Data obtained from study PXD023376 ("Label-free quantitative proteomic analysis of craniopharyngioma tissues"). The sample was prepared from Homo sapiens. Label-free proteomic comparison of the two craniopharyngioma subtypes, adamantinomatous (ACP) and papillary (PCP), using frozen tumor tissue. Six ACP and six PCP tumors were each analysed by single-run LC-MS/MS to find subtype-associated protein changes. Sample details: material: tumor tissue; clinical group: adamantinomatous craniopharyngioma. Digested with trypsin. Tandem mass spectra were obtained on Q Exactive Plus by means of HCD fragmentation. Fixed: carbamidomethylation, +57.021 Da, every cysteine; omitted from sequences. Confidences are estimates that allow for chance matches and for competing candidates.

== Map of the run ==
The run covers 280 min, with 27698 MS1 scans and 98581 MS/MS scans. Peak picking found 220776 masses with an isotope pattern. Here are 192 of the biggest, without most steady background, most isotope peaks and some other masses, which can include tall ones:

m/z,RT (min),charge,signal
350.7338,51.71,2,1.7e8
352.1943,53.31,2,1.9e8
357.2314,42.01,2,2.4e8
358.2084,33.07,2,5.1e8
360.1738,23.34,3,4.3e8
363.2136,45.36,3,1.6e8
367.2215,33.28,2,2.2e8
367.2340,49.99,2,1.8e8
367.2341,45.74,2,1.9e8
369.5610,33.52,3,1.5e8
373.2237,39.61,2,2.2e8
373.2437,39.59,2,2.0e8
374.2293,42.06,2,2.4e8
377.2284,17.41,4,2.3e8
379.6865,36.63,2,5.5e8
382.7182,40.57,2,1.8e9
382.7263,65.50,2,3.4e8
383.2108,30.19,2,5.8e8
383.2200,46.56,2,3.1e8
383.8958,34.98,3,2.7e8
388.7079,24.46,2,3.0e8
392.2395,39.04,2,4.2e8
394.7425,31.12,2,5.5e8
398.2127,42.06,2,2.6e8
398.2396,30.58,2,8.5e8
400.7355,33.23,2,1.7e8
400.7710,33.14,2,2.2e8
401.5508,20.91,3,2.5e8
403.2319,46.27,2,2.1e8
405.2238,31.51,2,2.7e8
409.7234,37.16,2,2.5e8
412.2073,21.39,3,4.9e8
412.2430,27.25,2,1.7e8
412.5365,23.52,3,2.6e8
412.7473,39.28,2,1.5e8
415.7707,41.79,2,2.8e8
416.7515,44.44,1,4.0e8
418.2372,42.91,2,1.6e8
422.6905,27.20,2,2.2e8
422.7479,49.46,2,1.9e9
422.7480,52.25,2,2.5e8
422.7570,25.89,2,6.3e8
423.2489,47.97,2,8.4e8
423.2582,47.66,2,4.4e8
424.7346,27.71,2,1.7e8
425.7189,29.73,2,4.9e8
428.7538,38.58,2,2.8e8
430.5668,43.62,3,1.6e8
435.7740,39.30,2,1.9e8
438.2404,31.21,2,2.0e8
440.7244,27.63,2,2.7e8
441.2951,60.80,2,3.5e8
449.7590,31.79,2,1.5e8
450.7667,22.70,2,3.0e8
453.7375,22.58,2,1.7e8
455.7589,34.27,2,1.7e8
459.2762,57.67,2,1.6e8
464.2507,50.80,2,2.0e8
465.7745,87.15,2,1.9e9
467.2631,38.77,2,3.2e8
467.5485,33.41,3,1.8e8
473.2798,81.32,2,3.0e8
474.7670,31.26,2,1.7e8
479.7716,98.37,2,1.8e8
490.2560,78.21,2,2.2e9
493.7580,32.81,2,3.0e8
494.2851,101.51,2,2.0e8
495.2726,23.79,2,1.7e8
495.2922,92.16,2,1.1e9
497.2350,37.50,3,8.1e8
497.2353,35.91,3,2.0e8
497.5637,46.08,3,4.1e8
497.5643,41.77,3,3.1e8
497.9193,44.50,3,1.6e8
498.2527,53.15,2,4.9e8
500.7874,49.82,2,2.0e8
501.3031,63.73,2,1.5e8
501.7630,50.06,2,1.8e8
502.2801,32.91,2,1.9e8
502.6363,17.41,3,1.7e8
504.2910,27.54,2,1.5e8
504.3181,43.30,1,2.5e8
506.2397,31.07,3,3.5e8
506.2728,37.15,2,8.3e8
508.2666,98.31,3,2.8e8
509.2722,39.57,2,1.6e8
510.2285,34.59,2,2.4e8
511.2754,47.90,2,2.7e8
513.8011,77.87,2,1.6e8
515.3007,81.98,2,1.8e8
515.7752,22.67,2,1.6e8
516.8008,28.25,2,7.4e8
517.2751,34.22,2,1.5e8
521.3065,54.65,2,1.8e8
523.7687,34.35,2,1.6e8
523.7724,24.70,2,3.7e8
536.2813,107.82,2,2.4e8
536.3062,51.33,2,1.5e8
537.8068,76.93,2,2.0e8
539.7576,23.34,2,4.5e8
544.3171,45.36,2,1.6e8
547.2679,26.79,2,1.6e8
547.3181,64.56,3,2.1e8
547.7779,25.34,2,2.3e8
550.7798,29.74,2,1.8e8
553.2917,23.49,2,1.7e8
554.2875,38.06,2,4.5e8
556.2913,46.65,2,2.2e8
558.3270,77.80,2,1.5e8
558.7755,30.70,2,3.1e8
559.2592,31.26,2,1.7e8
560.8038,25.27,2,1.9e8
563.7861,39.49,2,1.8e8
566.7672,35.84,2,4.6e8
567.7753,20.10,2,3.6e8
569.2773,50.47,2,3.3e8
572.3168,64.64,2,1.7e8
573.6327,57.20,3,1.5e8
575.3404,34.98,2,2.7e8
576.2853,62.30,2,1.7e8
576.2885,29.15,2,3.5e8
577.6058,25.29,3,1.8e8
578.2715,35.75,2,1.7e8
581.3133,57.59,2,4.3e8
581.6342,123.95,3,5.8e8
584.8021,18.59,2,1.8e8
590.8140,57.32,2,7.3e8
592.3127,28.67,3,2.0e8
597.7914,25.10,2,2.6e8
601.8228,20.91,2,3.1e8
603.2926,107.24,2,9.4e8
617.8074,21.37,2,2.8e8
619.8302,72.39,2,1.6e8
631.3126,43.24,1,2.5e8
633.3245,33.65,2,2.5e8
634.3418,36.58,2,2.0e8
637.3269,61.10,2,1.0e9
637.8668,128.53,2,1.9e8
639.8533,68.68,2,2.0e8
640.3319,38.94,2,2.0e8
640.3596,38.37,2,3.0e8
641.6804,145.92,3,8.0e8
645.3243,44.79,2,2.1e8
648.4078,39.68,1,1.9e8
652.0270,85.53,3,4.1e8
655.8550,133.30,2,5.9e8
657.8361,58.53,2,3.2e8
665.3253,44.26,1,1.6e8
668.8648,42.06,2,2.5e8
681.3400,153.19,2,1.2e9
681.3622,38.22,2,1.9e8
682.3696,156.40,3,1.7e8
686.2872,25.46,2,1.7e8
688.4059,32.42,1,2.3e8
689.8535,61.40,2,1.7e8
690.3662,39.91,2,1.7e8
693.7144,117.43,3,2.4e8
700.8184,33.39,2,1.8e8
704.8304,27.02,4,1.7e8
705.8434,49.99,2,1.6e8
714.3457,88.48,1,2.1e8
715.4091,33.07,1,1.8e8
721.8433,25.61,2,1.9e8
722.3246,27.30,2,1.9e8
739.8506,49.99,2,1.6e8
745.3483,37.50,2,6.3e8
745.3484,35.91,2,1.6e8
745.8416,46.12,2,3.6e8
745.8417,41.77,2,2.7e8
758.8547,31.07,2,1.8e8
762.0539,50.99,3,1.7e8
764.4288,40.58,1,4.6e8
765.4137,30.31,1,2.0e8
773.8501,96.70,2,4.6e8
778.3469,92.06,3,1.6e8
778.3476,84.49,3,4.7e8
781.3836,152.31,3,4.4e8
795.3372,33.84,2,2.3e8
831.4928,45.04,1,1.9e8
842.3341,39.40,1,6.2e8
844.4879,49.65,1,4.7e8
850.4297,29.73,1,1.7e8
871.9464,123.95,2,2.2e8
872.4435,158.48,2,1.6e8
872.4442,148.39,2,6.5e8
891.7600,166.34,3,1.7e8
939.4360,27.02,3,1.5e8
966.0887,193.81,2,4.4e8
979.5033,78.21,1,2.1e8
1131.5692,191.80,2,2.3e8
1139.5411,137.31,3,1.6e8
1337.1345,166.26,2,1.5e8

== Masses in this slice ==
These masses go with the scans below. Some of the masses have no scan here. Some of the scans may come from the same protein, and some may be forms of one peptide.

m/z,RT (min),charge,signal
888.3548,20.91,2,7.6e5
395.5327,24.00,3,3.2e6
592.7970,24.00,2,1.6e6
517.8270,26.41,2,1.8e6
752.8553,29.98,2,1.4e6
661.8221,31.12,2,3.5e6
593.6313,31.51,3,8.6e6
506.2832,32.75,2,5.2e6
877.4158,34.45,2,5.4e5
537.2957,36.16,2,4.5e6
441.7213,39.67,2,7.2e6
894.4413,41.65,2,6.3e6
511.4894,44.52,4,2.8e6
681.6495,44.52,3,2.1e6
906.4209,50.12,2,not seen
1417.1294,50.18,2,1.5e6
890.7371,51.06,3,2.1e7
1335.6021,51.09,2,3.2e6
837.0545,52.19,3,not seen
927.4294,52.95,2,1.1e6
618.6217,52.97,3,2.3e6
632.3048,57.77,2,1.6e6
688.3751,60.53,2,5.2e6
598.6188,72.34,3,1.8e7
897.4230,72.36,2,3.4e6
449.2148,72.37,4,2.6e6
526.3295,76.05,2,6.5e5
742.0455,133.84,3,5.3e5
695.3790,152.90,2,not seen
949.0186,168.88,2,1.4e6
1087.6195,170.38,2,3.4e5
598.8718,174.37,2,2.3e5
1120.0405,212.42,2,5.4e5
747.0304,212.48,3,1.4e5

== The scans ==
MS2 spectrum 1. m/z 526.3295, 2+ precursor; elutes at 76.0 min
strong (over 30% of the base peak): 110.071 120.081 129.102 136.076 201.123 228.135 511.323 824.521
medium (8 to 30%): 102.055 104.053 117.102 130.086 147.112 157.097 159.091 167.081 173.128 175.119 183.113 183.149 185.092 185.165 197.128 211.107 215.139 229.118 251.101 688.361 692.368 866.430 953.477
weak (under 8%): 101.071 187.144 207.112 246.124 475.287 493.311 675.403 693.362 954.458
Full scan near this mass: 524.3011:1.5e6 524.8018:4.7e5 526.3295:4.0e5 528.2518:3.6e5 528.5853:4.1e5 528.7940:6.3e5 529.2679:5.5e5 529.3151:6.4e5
Call: VQLTVPPGIK
Match confidence: 0.90
Ions assigned:
mz,ion
511.323,y5
129.102,y1-H2O
824.521,y8
228.135,b2
147.112,y1
211.107,b2-NH3
130.086,y1-NH3
101.071,immonium Q

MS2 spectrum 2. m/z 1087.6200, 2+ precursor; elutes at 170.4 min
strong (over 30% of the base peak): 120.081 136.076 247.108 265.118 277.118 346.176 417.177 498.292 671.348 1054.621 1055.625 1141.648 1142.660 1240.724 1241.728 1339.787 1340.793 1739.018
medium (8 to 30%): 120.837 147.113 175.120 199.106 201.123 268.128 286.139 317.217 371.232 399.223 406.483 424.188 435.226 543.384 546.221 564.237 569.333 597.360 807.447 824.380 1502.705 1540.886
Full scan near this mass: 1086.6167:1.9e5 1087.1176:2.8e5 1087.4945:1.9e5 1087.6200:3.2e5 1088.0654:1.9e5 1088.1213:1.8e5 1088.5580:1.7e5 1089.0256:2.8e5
Call: no reliable match

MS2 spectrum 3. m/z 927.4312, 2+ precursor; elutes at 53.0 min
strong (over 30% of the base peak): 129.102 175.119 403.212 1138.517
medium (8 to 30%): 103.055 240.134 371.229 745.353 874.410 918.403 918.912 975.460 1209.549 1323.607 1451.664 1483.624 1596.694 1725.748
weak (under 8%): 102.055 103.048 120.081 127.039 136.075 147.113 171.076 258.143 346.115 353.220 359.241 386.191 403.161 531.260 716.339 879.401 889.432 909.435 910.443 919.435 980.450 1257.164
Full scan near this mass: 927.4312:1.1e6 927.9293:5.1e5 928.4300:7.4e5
Call: KEICNAYTELNDPMR
Match confidence: 0.99
Ions assigned:
mz,ion
403.212,y3
1138.517,y9
175.119,y1
975.460,y8
1483.624,y12
1209.549,y10
1323.607,y11
1451.664,b12
745.353,y6
240.134,b2-H2O
918.912,prec-NH3^2+
1596.694,y13
371.229,b3
874.410,y7
1725.748,y14
716.339,b6
353.220,b3-H2O
879.401,b7
980.450,b8
102.055,immonium E
258.143,b2
386.191,y3-NH3
136.075,immonium Y
403.161,internal EIC
531.260,b4
346.115,internal CNA

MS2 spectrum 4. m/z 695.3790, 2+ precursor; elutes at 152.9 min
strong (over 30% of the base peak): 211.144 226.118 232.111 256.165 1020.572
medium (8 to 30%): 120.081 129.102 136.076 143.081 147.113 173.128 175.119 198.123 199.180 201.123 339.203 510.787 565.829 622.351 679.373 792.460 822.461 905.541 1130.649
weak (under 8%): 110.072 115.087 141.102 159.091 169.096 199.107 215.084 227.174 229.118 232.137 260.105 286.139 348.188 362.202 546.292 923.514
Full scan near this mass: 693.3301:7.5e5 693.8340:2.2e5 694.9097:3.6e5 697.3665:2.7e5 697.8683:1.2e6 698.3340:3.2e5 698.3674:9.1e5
Call: CVPQIIAFLNSK
Match confidence: 0.99
Ions assigned:
mz,ion
232.111,a2
120.081,immonium F
905.541,y8
792.460,y7
129.102,y1-H2O
1130.649,y10
679.373,y6
339.203,internal PQI
565.829,y10^2+
147.113,y1
260.105,b2
348.188,y3

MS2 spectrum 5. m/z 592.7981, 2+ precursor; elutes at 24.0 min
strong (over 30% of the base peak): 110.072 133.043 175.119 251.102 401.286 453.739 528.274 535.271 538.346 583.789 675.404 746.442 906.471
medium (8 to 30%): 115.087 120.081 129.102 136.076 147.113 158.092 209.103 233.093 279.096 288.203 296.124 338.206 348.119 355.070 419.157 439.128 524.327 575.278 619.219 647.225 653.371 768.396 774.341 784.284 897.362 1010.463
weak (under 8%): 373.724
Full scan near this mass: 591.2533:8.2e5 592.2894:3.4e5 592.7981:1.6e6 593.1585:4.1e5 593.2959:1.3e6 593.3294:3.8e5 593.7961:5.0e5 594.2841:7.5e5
Call: EMRDELHVR
Match confidence: 0.99
Ions assigned:
mz,ion
175.119,y1
110.072,immonium H
528.274,y8^2+
583.789,prec-H2O^2+
1010.463,b8
524.327,y4
653.371,y5
768.396,y6
233.093,a2
158.092,y1-NH3
774.341,b6
Probably co-isolated: DYCAHHLIR (2+), giving b2 279.096, y2 288.203, y3 401.286, b3 439.128, y4 538.346, b5 647.225, y5 675.404, y6 746.442, b6 784.284, b7 897.362, y7 906.471

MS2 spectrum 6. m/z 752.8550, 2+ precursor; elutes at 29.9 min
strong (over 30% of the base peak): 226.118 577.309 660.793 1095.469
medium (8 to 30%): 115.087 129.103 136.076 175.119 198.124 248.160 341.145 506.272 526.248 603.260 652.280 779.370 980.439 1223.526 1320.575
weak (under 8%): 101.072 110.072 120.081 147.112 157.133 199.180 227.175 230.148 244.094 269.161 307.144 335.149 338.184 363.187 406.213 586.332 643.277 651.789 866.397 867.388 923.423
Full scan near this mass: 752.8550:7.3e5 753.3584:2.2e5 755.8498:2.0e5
Call: LAPQN[+0.9840]GGSSDAPAYR
Match confidence: 0.99
Ions assigned:
mz,ion
660.793,y13^2+
1095.469,y11
226.118,internal PQ
577.309,y5
980.439,y10
652.280,y13-NH3^2+
341.145,internal PQN[+0.9840]
175.119,y1
506.272,y4
603.260,y12-H2O^2+
198.124,internal PQ-CO
136.076,immonium Y
1320.575,y13
779.370,y7
1223.526,y12
923.423,y9
651.789,y13-H2O^2+
244.094,internal QN[+0.9840]
866.397,y8
101.072,immonium Q
338.184,y2
157.133,a2

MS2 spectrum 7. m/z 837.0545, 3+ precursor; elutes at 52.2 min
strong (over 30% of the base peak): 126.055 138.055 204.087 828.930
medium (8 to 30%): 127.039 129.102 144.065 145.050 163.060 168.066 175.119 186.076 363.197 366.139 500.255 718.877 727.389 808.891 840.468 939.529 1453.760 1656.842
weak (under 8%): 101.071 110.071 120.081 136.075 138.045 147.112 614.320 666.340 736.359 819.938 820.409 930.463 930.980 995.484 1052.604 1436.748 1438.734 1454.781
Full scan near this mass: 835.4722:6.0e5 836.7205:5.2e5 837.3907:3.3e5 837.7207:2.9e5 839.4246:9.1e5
Call: GN[+1054.3700]ETIVNLIHSTR as its M+1 isotope
Match confidence: 0.90
Ions assigned:
mz,ion
828.930,Y1^2+
204.087,ox HexNAc
138.055,ox HexNAc fragment
168.066,ox HexNAc-2H2O
186.076,ox HexNAc-H2O
727.389,Y0^2+
1656.842,Y1
1453.760,Y0
500.255,y4
939.529,y8
144.065,ox HexNAc fragment
840.468,y7
366.139,ox HexHexNAc
363.197,y3
175.119,y1
110.071,immonium H
930.463,Y2^2+
1052.604,y9
614.320,b6

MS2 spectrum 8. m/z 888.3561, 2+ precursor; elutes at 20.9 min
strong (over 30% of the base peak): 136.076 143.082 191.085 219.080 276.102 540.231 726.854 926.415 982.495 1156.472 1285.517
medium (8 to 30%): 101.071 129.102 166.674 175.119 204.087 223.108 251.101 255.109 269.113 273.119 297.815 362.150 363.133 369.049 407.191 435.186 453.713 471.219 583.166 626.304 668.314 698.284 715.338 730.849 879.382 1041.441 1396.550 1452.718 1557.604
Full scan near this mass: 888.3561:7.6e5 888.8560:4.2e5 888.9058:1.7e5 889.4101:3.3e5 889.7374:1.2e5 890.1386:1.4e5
Call: SMGSQEDDSGNKPSSYS
Match confidence: 0.99
Ions assigned:
mz,ion
191.085,a2
219.080,b2
136.076,immonium Y
540.231,y5
276.102,b3
1285.517,y12
1156.472,y11
926.415,y9
668.314,y6
251.101,y2-H2O
363.133,b4
1041.441,y10
101.071,immonium Q
269.113,y2
273.119,internal GSQ
1557.604,y15
1396.550,y13-NH3
435.186,internal PSSY
255.109,internal GSQ-H2O
698.284,y13-H2O^2+

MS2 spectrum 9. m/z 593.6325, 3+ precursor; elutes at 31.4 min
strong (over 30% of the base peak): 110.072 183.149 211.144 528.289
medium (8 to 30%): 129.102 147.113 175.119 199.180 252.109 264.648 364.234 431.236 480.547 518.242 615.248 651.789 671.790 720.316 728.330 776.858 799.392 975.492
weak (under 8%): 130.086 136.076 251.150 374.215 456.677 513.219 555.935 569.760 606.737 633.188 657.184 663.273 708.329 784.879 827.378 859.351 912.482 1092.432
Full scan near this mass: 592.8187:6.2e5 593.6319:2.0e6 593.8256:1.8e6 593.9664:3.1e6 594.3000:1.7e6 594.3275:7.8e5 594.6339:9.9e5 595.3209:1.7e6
Call: IPIPNCDRNGNFHPK
Match confidence: 0.55
Ions assigned:
mz,ion
528.289,y4
183.149,a2
110.072,immonium H
211.144,b2
264.648,y4^2+
728.330,y12^2+
129.102,y1-H2O
147.113,y1
555.935,y14^3+
130.086,y1-NH3
784.879,y13^2+

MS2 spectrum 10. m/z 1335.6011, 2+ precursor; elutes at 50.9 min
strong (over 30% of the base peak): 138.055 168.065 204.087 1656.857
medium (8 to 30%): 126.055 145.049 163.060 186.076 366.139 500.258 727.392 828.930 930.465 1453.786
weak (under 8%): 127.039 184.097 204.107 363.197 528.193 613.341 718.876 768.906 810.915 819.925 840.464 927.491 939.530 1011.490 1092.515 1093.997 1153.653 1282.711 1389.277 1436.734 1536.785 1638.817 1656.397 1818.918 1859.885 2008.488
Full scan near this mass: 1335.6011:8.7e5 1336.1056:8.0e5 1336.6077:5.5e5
Call: GN[+1216.4229]ETIVNLIHSTR
Match confidence: 0.90
Ions assigned:
mz,ion
204.087,ox HexNAc
1656.857,Y1
138.055,ox HexNAc fragment
168.065,ox HexNAc-2H2O
828.930,Y1^2+
186.076,ox HexNAc-H2O
366.139,ox HexHexNAc
930.465,Y2^2+
1453.786,Y0
500.258,y4
727.392,Y0^2+
528.193,ox Hex2HexNAc
939.530,y8
840.464,y7
1092.515,Y4^2+
613.341,y5
1282.711,y11
1011.490,Y3^2+
363.197,y3
1153.653,y10

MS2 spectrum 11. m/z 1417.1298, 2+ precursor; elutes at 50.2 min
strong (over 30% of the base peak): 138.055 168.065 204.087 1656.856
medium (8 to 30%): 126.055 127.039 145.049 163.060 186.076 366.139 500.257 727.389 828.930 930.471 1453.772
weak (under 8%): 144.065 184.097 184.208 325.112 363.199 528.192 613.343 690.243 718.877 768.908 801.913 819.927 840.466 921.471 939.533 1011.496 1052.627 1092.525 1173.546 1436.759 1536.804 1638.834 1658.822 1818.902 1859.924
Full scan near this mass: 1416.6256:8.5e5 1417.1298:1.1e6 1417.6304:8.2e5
Call: GN[+1378.4757]ETIVNLIHSTR as its M+1 isotope
Match confidence: 0.90
Ions assigned:
mz,ion
204.087,ox HexNAc
1656.856,Y1
138.055,ox HexNAc fragment
168.065,ox HexNAc-2H2O
828.930,Y1^2+
186.076,ox HexNAc-H2O
366.139,ox HexHexNAc
930.471,Y2^2+
500.257,y4
727.389,Y0^2+
1453.772,Y0
939.533,y8
840.466,y7
363.199,y3
1011.496,Y3^2+
613.343,y5
528.192,ox Hex2HexNAc
144.065,ox HexNAc fragment
1173.546,Y5^2+
1092.525,Y4^2+
1052.627,y9
1859.924,Y2

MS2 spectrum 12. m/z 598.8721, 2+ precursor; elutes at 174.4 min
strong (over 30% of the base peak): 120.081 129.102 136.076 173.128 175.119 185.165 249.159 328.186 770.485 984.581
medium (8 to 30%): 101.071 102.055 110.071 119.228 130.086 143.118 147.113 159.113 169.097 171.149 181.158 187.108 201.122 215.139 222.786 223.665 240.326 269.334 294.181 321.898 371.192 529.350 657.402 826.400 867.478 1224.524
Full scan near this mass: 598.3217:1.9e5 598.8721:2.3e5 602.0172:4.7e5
Call: LVDVLQLLQR
Match confidence: 0.99
Ions assigned:
mz,ion
984.581,y8
185.165,a2
175.119,y1
328.186,b3
770.485,y6
657.402,y5
529.350,y4
101.071,immonium Q

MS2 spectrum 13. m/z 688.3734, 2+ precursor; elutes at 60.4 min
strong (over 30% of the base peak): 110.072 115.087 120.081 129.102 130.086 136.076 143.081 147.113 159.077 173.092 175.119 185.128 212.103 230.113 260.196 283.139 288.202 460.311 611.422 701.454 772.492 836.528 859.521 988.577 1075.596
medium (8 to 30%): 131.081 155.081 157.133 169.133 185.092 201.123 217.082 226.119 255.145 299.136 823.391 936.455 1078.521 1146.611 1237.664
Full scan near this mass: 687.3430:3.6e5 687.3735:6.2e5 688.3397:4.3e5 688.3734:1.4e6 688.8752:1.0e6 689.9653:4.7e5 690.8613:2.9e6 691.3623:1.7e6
Call: AASASESALQTVIK
Match confidence: 0.99
Ions assigned:
mz,ion
212.103,b3-H2O
859.521,y8
129.102,y1-H2O
1075.596,y10
143.081,b2
230.113,b3
115.087,a2
147.113,y1
283.139,b4-H2O
159.077,internal AS
701.454,y6
772.492,y7
460.311,y4
260.196,y2
130.086,y1-NH3
185.128,internal AL
131.081,internal AS-CO
201.123,internal TV
157.133,internal AL-CO
217.082,internal SE

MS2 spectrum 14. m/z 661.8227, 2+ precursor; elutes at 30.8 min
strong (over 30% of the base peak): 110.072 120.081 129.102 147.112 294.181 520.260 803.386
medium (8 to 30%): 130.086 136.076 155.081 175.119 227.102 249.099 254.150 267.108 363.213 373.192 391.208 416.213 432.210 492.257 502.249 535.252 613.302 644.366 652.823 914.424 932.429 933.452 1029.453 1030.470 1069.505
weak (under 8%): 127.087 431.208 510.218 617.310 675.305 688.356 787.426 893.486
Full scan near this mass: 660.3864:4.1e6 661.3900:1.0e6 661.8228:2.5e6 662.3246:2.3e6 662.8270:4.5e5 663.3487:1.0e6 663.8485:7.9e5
Call: PGVHEPGEPEFK
Match confidence: 0.99
Ions assigned:
mz,ion
803.386,y7
520.260,b5
294.181,y2
129.102,y1-H2O
110.072,immonium H
120.081,immonium F
147.112,y1
267.108,internal HE
155.081,b2
535.252,y9^2+
391.208,b4
227.102,internal EP
130.086,y1-NH3
1029.453,b10
492.257,a5
363.213,a4
932.429,y8
1069.505,y9
914.424,y8-H2O
652.823,prec-H2O^2+
254.150,b3
373.192,b4-H2O
249.099,internal HE-H2O
502.249,b5-H2O
613.302,y11^2+
127.087,a2
617.310,b6
510.218,internal PGEPE

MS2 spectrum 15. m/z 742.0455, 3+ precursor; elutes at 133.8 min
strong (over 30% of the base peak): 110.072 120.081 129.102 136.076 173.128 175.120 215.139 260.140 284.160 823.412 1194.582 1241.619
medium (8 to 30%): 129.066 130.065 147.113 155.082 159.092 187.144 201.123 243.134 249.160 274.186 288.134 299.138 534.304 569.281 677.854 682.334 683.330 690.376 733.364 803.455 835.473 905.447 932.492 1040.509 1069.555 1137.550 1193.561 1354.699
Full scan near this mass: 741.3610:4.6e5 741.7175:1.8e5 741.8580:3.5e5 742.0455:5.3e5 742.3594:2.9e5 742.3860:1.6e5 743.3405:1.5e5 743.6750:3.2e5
Call: ISTLYYQLGDHELSLSEVR as its M+1 isotope
Match confidence: 0.85
Ions assigned:
mz,ion
136.076,immonium Y
284.160,b3-H2O
1241.619,y11
110.072,immonium H
175.120,y1
173.128,a2
823.412,y14^2+
215.139,internal TL
274.186,y2
733.364,y13-NH3^2+
187.144,internal TL-CO
932.492,y8
1137.550,b10-NH3
1354.699,y12
1069.555,y9
201.123,b2
803.455,y7
677.854,y12^2+
243.134,internal EL
690.376,y6

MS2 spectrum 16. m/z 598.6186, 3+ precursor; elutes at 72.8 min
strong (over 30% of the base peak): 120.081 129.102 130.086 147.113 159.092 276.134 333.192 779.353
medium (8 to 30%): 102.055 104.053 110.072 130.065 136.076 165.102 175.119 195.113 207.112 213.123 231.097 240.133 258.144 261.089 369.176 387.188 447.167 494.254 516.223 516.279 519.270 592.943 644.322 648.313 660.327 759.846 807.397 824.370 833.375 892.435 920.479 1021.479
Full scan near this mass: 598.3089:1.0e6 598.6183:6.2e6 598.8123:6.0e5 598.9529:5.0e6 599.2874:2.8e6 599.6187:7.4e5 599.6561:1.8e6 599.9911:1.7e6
Call: KEEEKEELMEWWK
Match confidence: 0.99
Ions assigned:
mz,ion
129.102,y1-H2O
159.092,immonium W
147.113,y1
333.192,y2
779.353,y5
130.086,y1-NH3
648.313,y4
592.943,prec-NH3^3+
519.270,y3
102.055,immonium E
892.435,y6
240.133,b2-H2O
104.053,immonium M
824.370,b12^2+
387.188,b3
1021.479,y7
261.089,internal ME
447.167,internal MEW
644.322,b5
258.144,b2
759.846,y11-H2O^2+
833.375,y12^2+
369.176,b3-H2O
516.223,b4

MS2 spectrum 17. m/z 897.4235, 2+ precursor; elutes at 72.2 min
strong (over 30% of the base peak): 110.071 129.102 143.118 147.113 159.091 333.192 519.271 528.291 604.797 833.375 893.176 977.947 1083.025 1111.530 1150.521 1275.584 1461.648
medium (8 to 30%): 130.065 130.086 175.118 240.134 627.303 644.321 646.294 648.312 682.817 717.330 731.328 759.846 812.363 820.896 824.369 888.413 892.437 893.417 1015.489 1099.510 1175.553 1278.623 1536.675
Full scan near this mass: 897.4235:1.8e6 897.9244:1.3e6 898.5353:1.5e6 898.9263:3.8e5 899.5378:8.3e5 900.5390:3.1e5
The same neutral mass as scan 16, in a different charge state. The peaks in common include scan 16's b5, b12^2+, y1, y2, y3, y4, y6 and y12^2+.
Call: KEEEKEELMEWWK
Match confidence: 0.99
Ions assigned:
mz,ion
129.102,y1-H2O
333.192,y2
159.091,immonium W
147.113,y1
519.271,y3
1275.584,b10
1461.648,b11
1150.521,y8
833.375,y12^2+
240.134,b2-H2O
1278.623,y9
130.086,y1-NH3
824.369,b12^2+
1015.489,b8
644.321,b5
888.413,prec-H2O^2+
731.328,b11^2+
648.312,y4
892.437,y6
759.846,y11-H2O^2+
627.303,b5-NH3

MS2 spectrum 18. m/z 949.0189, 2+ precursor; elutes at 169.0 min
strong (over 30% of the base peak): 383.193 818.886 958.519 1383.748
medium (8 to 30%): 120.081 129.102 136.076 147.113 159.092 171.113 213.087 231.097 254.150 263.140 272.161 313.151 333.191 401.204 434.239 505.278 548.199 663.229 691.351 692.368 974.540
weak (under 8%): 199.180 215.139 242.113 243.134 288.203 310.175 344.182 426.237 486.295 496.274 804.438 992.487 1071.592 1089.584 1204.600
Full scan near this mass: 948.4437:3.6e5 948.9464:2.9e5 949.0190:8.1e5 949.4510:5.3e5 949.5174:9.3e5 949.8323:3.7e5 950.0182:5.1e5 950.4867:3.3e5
Call: GLTEIPTNLPETITEIR
Match confidence: 0.90
Ions assigned:
mz,ion
1383.748,y12
958.519,y8
383.193,b4-H2O
401.204,b4
254.150,b3-H2O
231.097,internal TE
171.113,b2
272.161,b3
213.087,internal TE-H2O
313.151,internal PTN
426.237,internal IPTN
804.438,y14-H2O^2+
243.134,internal EI
215.139,internal LT
496.274,b5-H2O
344.182,internal LTE
288.203,y2

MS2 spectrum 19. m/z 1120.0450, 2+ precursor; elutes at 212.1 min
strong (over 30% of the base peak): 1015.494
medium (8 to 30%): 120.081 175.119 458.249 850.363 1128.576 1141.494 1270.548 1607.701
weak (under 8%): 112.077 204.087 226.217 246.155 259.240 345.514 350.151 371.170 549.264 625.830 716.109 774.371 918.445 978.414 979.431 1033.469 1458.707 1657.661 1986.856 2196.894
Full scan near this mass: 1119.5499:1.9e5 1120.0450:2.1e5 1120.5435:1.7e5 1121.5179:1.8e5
Call: MAFLDTTGCLIPPAYEPWR as its M+1 isotope
Match confidence: 0.90
Ions assigned:
mz,ion
1015.494,y8
120.081,immonium F
458.249,y3
175.119,y1
1128.576,y9
350.151,b3
1458.707,y12
918.445,y7

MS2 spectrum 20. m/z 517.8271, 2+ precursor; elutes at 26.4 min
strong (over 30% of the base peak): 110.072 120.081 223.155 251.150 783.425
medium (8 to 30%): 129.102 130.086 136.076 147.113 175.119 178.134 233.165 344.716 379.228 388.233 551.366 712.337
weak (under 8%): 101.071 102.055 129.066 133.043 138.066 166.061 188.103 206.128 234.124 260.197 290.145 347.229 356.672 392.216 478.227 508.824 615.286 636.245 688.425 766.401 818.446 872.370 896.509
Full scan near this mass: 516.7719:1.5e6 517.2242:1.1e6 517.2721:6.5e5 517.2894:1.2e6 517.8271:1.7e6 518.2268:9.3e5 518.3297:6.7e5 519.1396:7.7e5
Call: RPAILHSLK
Match confidence: 0.99
Ions assigned:
mz,ion
110.072,immonium H
129.102,y1-H2O
388.233,b7^2+
147.113,y1
379.228,b7-H2O^2+
344.716,b6^2+
130.086,y1-NH3
551.366,b5
508.824,prec-H2O^2+
688.425,b6
260.197,y2
347.229,y3

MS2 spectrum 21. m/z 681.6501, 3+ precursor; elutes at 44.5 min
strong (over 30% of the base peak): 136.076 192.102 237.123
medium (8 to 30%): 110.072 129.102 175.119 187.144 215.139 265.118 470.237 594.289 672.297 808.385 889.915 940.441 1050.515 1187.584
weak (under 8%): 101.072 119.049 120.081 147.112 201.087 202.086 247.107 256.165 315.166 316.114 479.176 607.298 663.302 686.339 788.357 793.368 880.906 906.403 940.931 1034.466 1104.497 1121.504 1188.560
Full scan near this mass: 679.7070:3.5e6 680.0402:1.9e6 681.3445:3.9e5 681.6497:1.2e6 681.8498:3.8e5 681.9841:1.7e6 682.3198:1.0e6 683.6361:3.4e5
Call: YTYDEAIHSVAWHHEGK
Match confidence: 0.99
Ions assigned:
mz,ion
136.076,immonium Y
237.123,a2
110.072,immonium H
889.915,y15^2+
129.102,y1-H2O
265.118,b2
470.237,y4
1050.515,y9
808.385,y14^2+
940.441,y16^2+
1187.584,y10
594.289,y10^2+
607.298,y5
316.114,internal DEA
479.176,internal YDEA
147.112,y1
793.368,y6
247.107,b2-H2O
880.906,y15-H2O^2+
315.166,y3-H2O
201.087,internal EA

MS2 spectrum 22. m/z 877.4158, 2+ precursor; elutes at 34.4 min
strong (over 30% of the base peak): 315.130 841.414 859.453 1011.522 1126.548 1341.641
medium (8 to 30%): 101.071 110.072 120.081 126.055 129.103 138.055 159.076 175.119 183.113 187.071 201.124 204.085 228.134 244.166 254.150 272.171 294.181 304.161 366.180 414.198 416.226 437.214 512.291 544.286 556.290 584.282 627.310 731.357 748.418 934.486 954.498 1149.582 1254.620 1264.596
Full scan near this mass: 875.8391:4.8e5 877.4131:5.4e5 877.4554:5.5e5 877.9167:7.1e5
Call: VTASMDSGAGGTSTSVTPK
Match confidence: 0.90
Ions assigned:
mz,ion
859.453,y9-H2O
934.486,y10
244.166,y2
183.113,b2-H2O
1149.582,y13
129.103,y1-H2O
254.150,b3-H2O
1264.596,y14
201.124,b2

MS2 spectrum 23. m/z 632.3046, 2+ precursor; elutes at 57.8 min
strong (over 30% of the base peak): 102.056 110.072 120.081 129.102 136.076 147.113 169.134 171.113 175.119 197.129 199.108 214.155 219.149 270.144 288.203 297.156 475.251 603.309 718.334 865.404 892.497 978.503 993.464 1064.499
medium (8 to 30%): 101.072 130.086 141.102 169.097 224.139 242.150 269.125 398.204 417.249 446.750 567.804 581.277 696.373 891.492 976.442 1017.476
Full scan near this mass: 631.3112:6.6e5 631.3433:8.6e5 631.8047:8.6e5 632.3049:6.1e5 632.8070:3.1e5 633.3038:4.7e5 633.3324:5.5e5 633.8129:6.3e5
Call: VFGPDLCPGSSK
Match confidence: 0.85
Ions assigned:
mz,ion
120.081,immonium F
129.102,y1-H2O
147.113,y1
475.251,y5
219.149,a2
1017.476,y10
130.086,y1-NH3

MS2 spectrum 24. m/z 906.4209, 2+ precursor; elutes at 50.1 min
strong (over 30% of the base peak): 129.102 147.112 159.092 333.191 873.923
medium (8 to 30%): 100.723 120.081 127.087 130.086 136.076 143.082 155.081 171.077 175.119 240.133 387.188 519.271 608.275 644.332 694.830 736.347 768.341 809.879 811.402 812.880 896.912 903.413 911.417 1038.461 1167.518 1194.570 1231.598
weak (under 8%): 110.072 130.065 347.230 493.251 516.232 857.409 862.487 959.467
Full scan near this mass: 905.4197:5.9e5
Call: KEEEKEELM[+15.9949]EWWK as its M+2 isotope
Match confidence: 0.99
Ions assigned:
mz,ion
129.102,y1-H2O
159.092,immonium W
333.191,y2
147.112,y1
896.912,prec-NH3^2+
240.133,b2-H2O
519.271,y3
644.332,b5
130.086,y1-NH3
768.341,y11-NH3^2+
387.188,b3
516.232,b4

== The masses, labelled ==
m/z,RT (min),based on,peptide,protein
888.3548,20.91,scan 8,SMGSQEDDSGNKPSSYS,COPS3
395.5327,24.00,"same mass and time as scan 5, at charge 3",EMRDELHVR,UFL1
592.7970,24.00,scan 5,EMRDELHVR,UFL1
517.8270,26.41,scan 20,RPAILHSLK,STXBP5 (or a close relative)
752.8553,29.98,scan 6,LAPQN[+0.9840]GGSSDAPAYR,TOR1AIP1
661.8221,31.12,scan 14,PGVHEPGEPEFK,CPE (or a close relative)
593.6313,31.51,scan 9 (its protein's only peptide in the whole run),IPIPNCDRNGNFHPK (uncertain),"IGFBP4, if the peptide is right (rests on one peptide)"
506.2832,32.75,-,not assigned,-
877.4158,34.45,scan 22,VTASMDSGAGGTSTSVTPK,LAMA3
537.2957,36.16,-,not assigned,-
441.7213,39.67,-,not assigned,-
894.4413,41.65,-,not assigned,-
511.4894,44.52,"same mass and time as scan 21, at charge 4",YTYDEAIHSVAWHHEGK,STXBP5
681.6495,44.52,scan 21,YTYDEAIHSVAWHHEGK,STXBP5
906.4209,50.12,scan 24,KEEEKEELM[+15.9949]EWWK as its M+2 isotope,CPE
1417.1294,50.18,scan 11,GN[+1378.4757]ETIVNLIHSTR as its M+1 isotope,CPE
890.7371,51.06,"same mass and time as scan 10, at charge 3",GN[+1216.4229]ETIVNLIHSTR,CPE
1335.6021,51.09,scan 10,GN[+1216.4229]ETIVNLIHSTR,CPE
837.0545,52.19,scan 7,GN[+1054.3700]ETIVNLIHSTR as its M+1 isotope,CPE
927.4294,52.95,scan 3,KEICNAYTELNDPMR,KARS1
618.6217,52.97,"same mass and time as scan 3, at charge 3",KEICNAYTELNDPMR,KARS1
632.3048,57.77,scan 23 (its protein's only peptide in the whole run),VFGPDLCPGSSK,EVA1C (rests on one peptide)
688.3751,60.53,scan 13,AASASESALQTVIK,LAMA3
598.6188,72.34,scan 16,KEEEKEELMEWWK,CPE
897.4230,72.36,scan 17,KEEEKEELMEWWK,CPE
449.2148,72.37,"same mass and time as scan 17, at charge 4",KEEEKEELMEWWK,CPE
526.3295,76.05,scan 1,VQLTVPPGIK,MIA3
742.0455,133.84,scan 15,ISTLYYQLGDHELSLSEVR as its M+1 isotope,DNAJC3
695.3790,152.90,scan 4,CVPQIIAFLNSK,UFL1
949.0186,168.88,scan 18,GLTEIPTNLPETITEIR,SLIT2
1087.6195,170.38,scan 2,not assigned,-
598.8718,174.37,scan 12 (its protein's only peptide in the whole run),LVDVLQLLQR,EFCC1 (rests on one peptide)
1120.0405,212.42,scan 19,MAFLDTTGCLIPPAYEPWR as its M+1 isotope,STXBP5
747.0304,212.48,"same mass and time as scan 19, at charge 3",MAFLDTTGCLIPPAYEPWR as its M+1 isotope,STXBP5

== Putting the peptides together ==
- Scans 4 and 5: 2 peptides of E3 UFM1-protein ligase 1 (UFL1, O94874). These scans cover residues 65-73 and 708-719 of its 794 residues.
- Scans 7, 10, 11, 14, 16, 17 and 24: 3 peptides of Carboxypeptidase E (CPE, P16870). These scans cover residues 97-108, 138-150 and 456-468 of its 476 residues. 1 of the peptides could also come from a close relative.
- Scans 13 and 22: 2 peptides of Laminin subunit alpha-3 (LAMA3, Q16787). These scans cover residues 2196-2209 and 3215-3233 of its 3333 residues.
- Scans 19, 20 and 21: 3 peptides of Syntaxin-binding protein 5 (STXBP5, Q5T5C0). These scans cover residues 131-139, 234-250 and 861-879 of its 1151 residues. 1 of the peptides could also come from a close relative.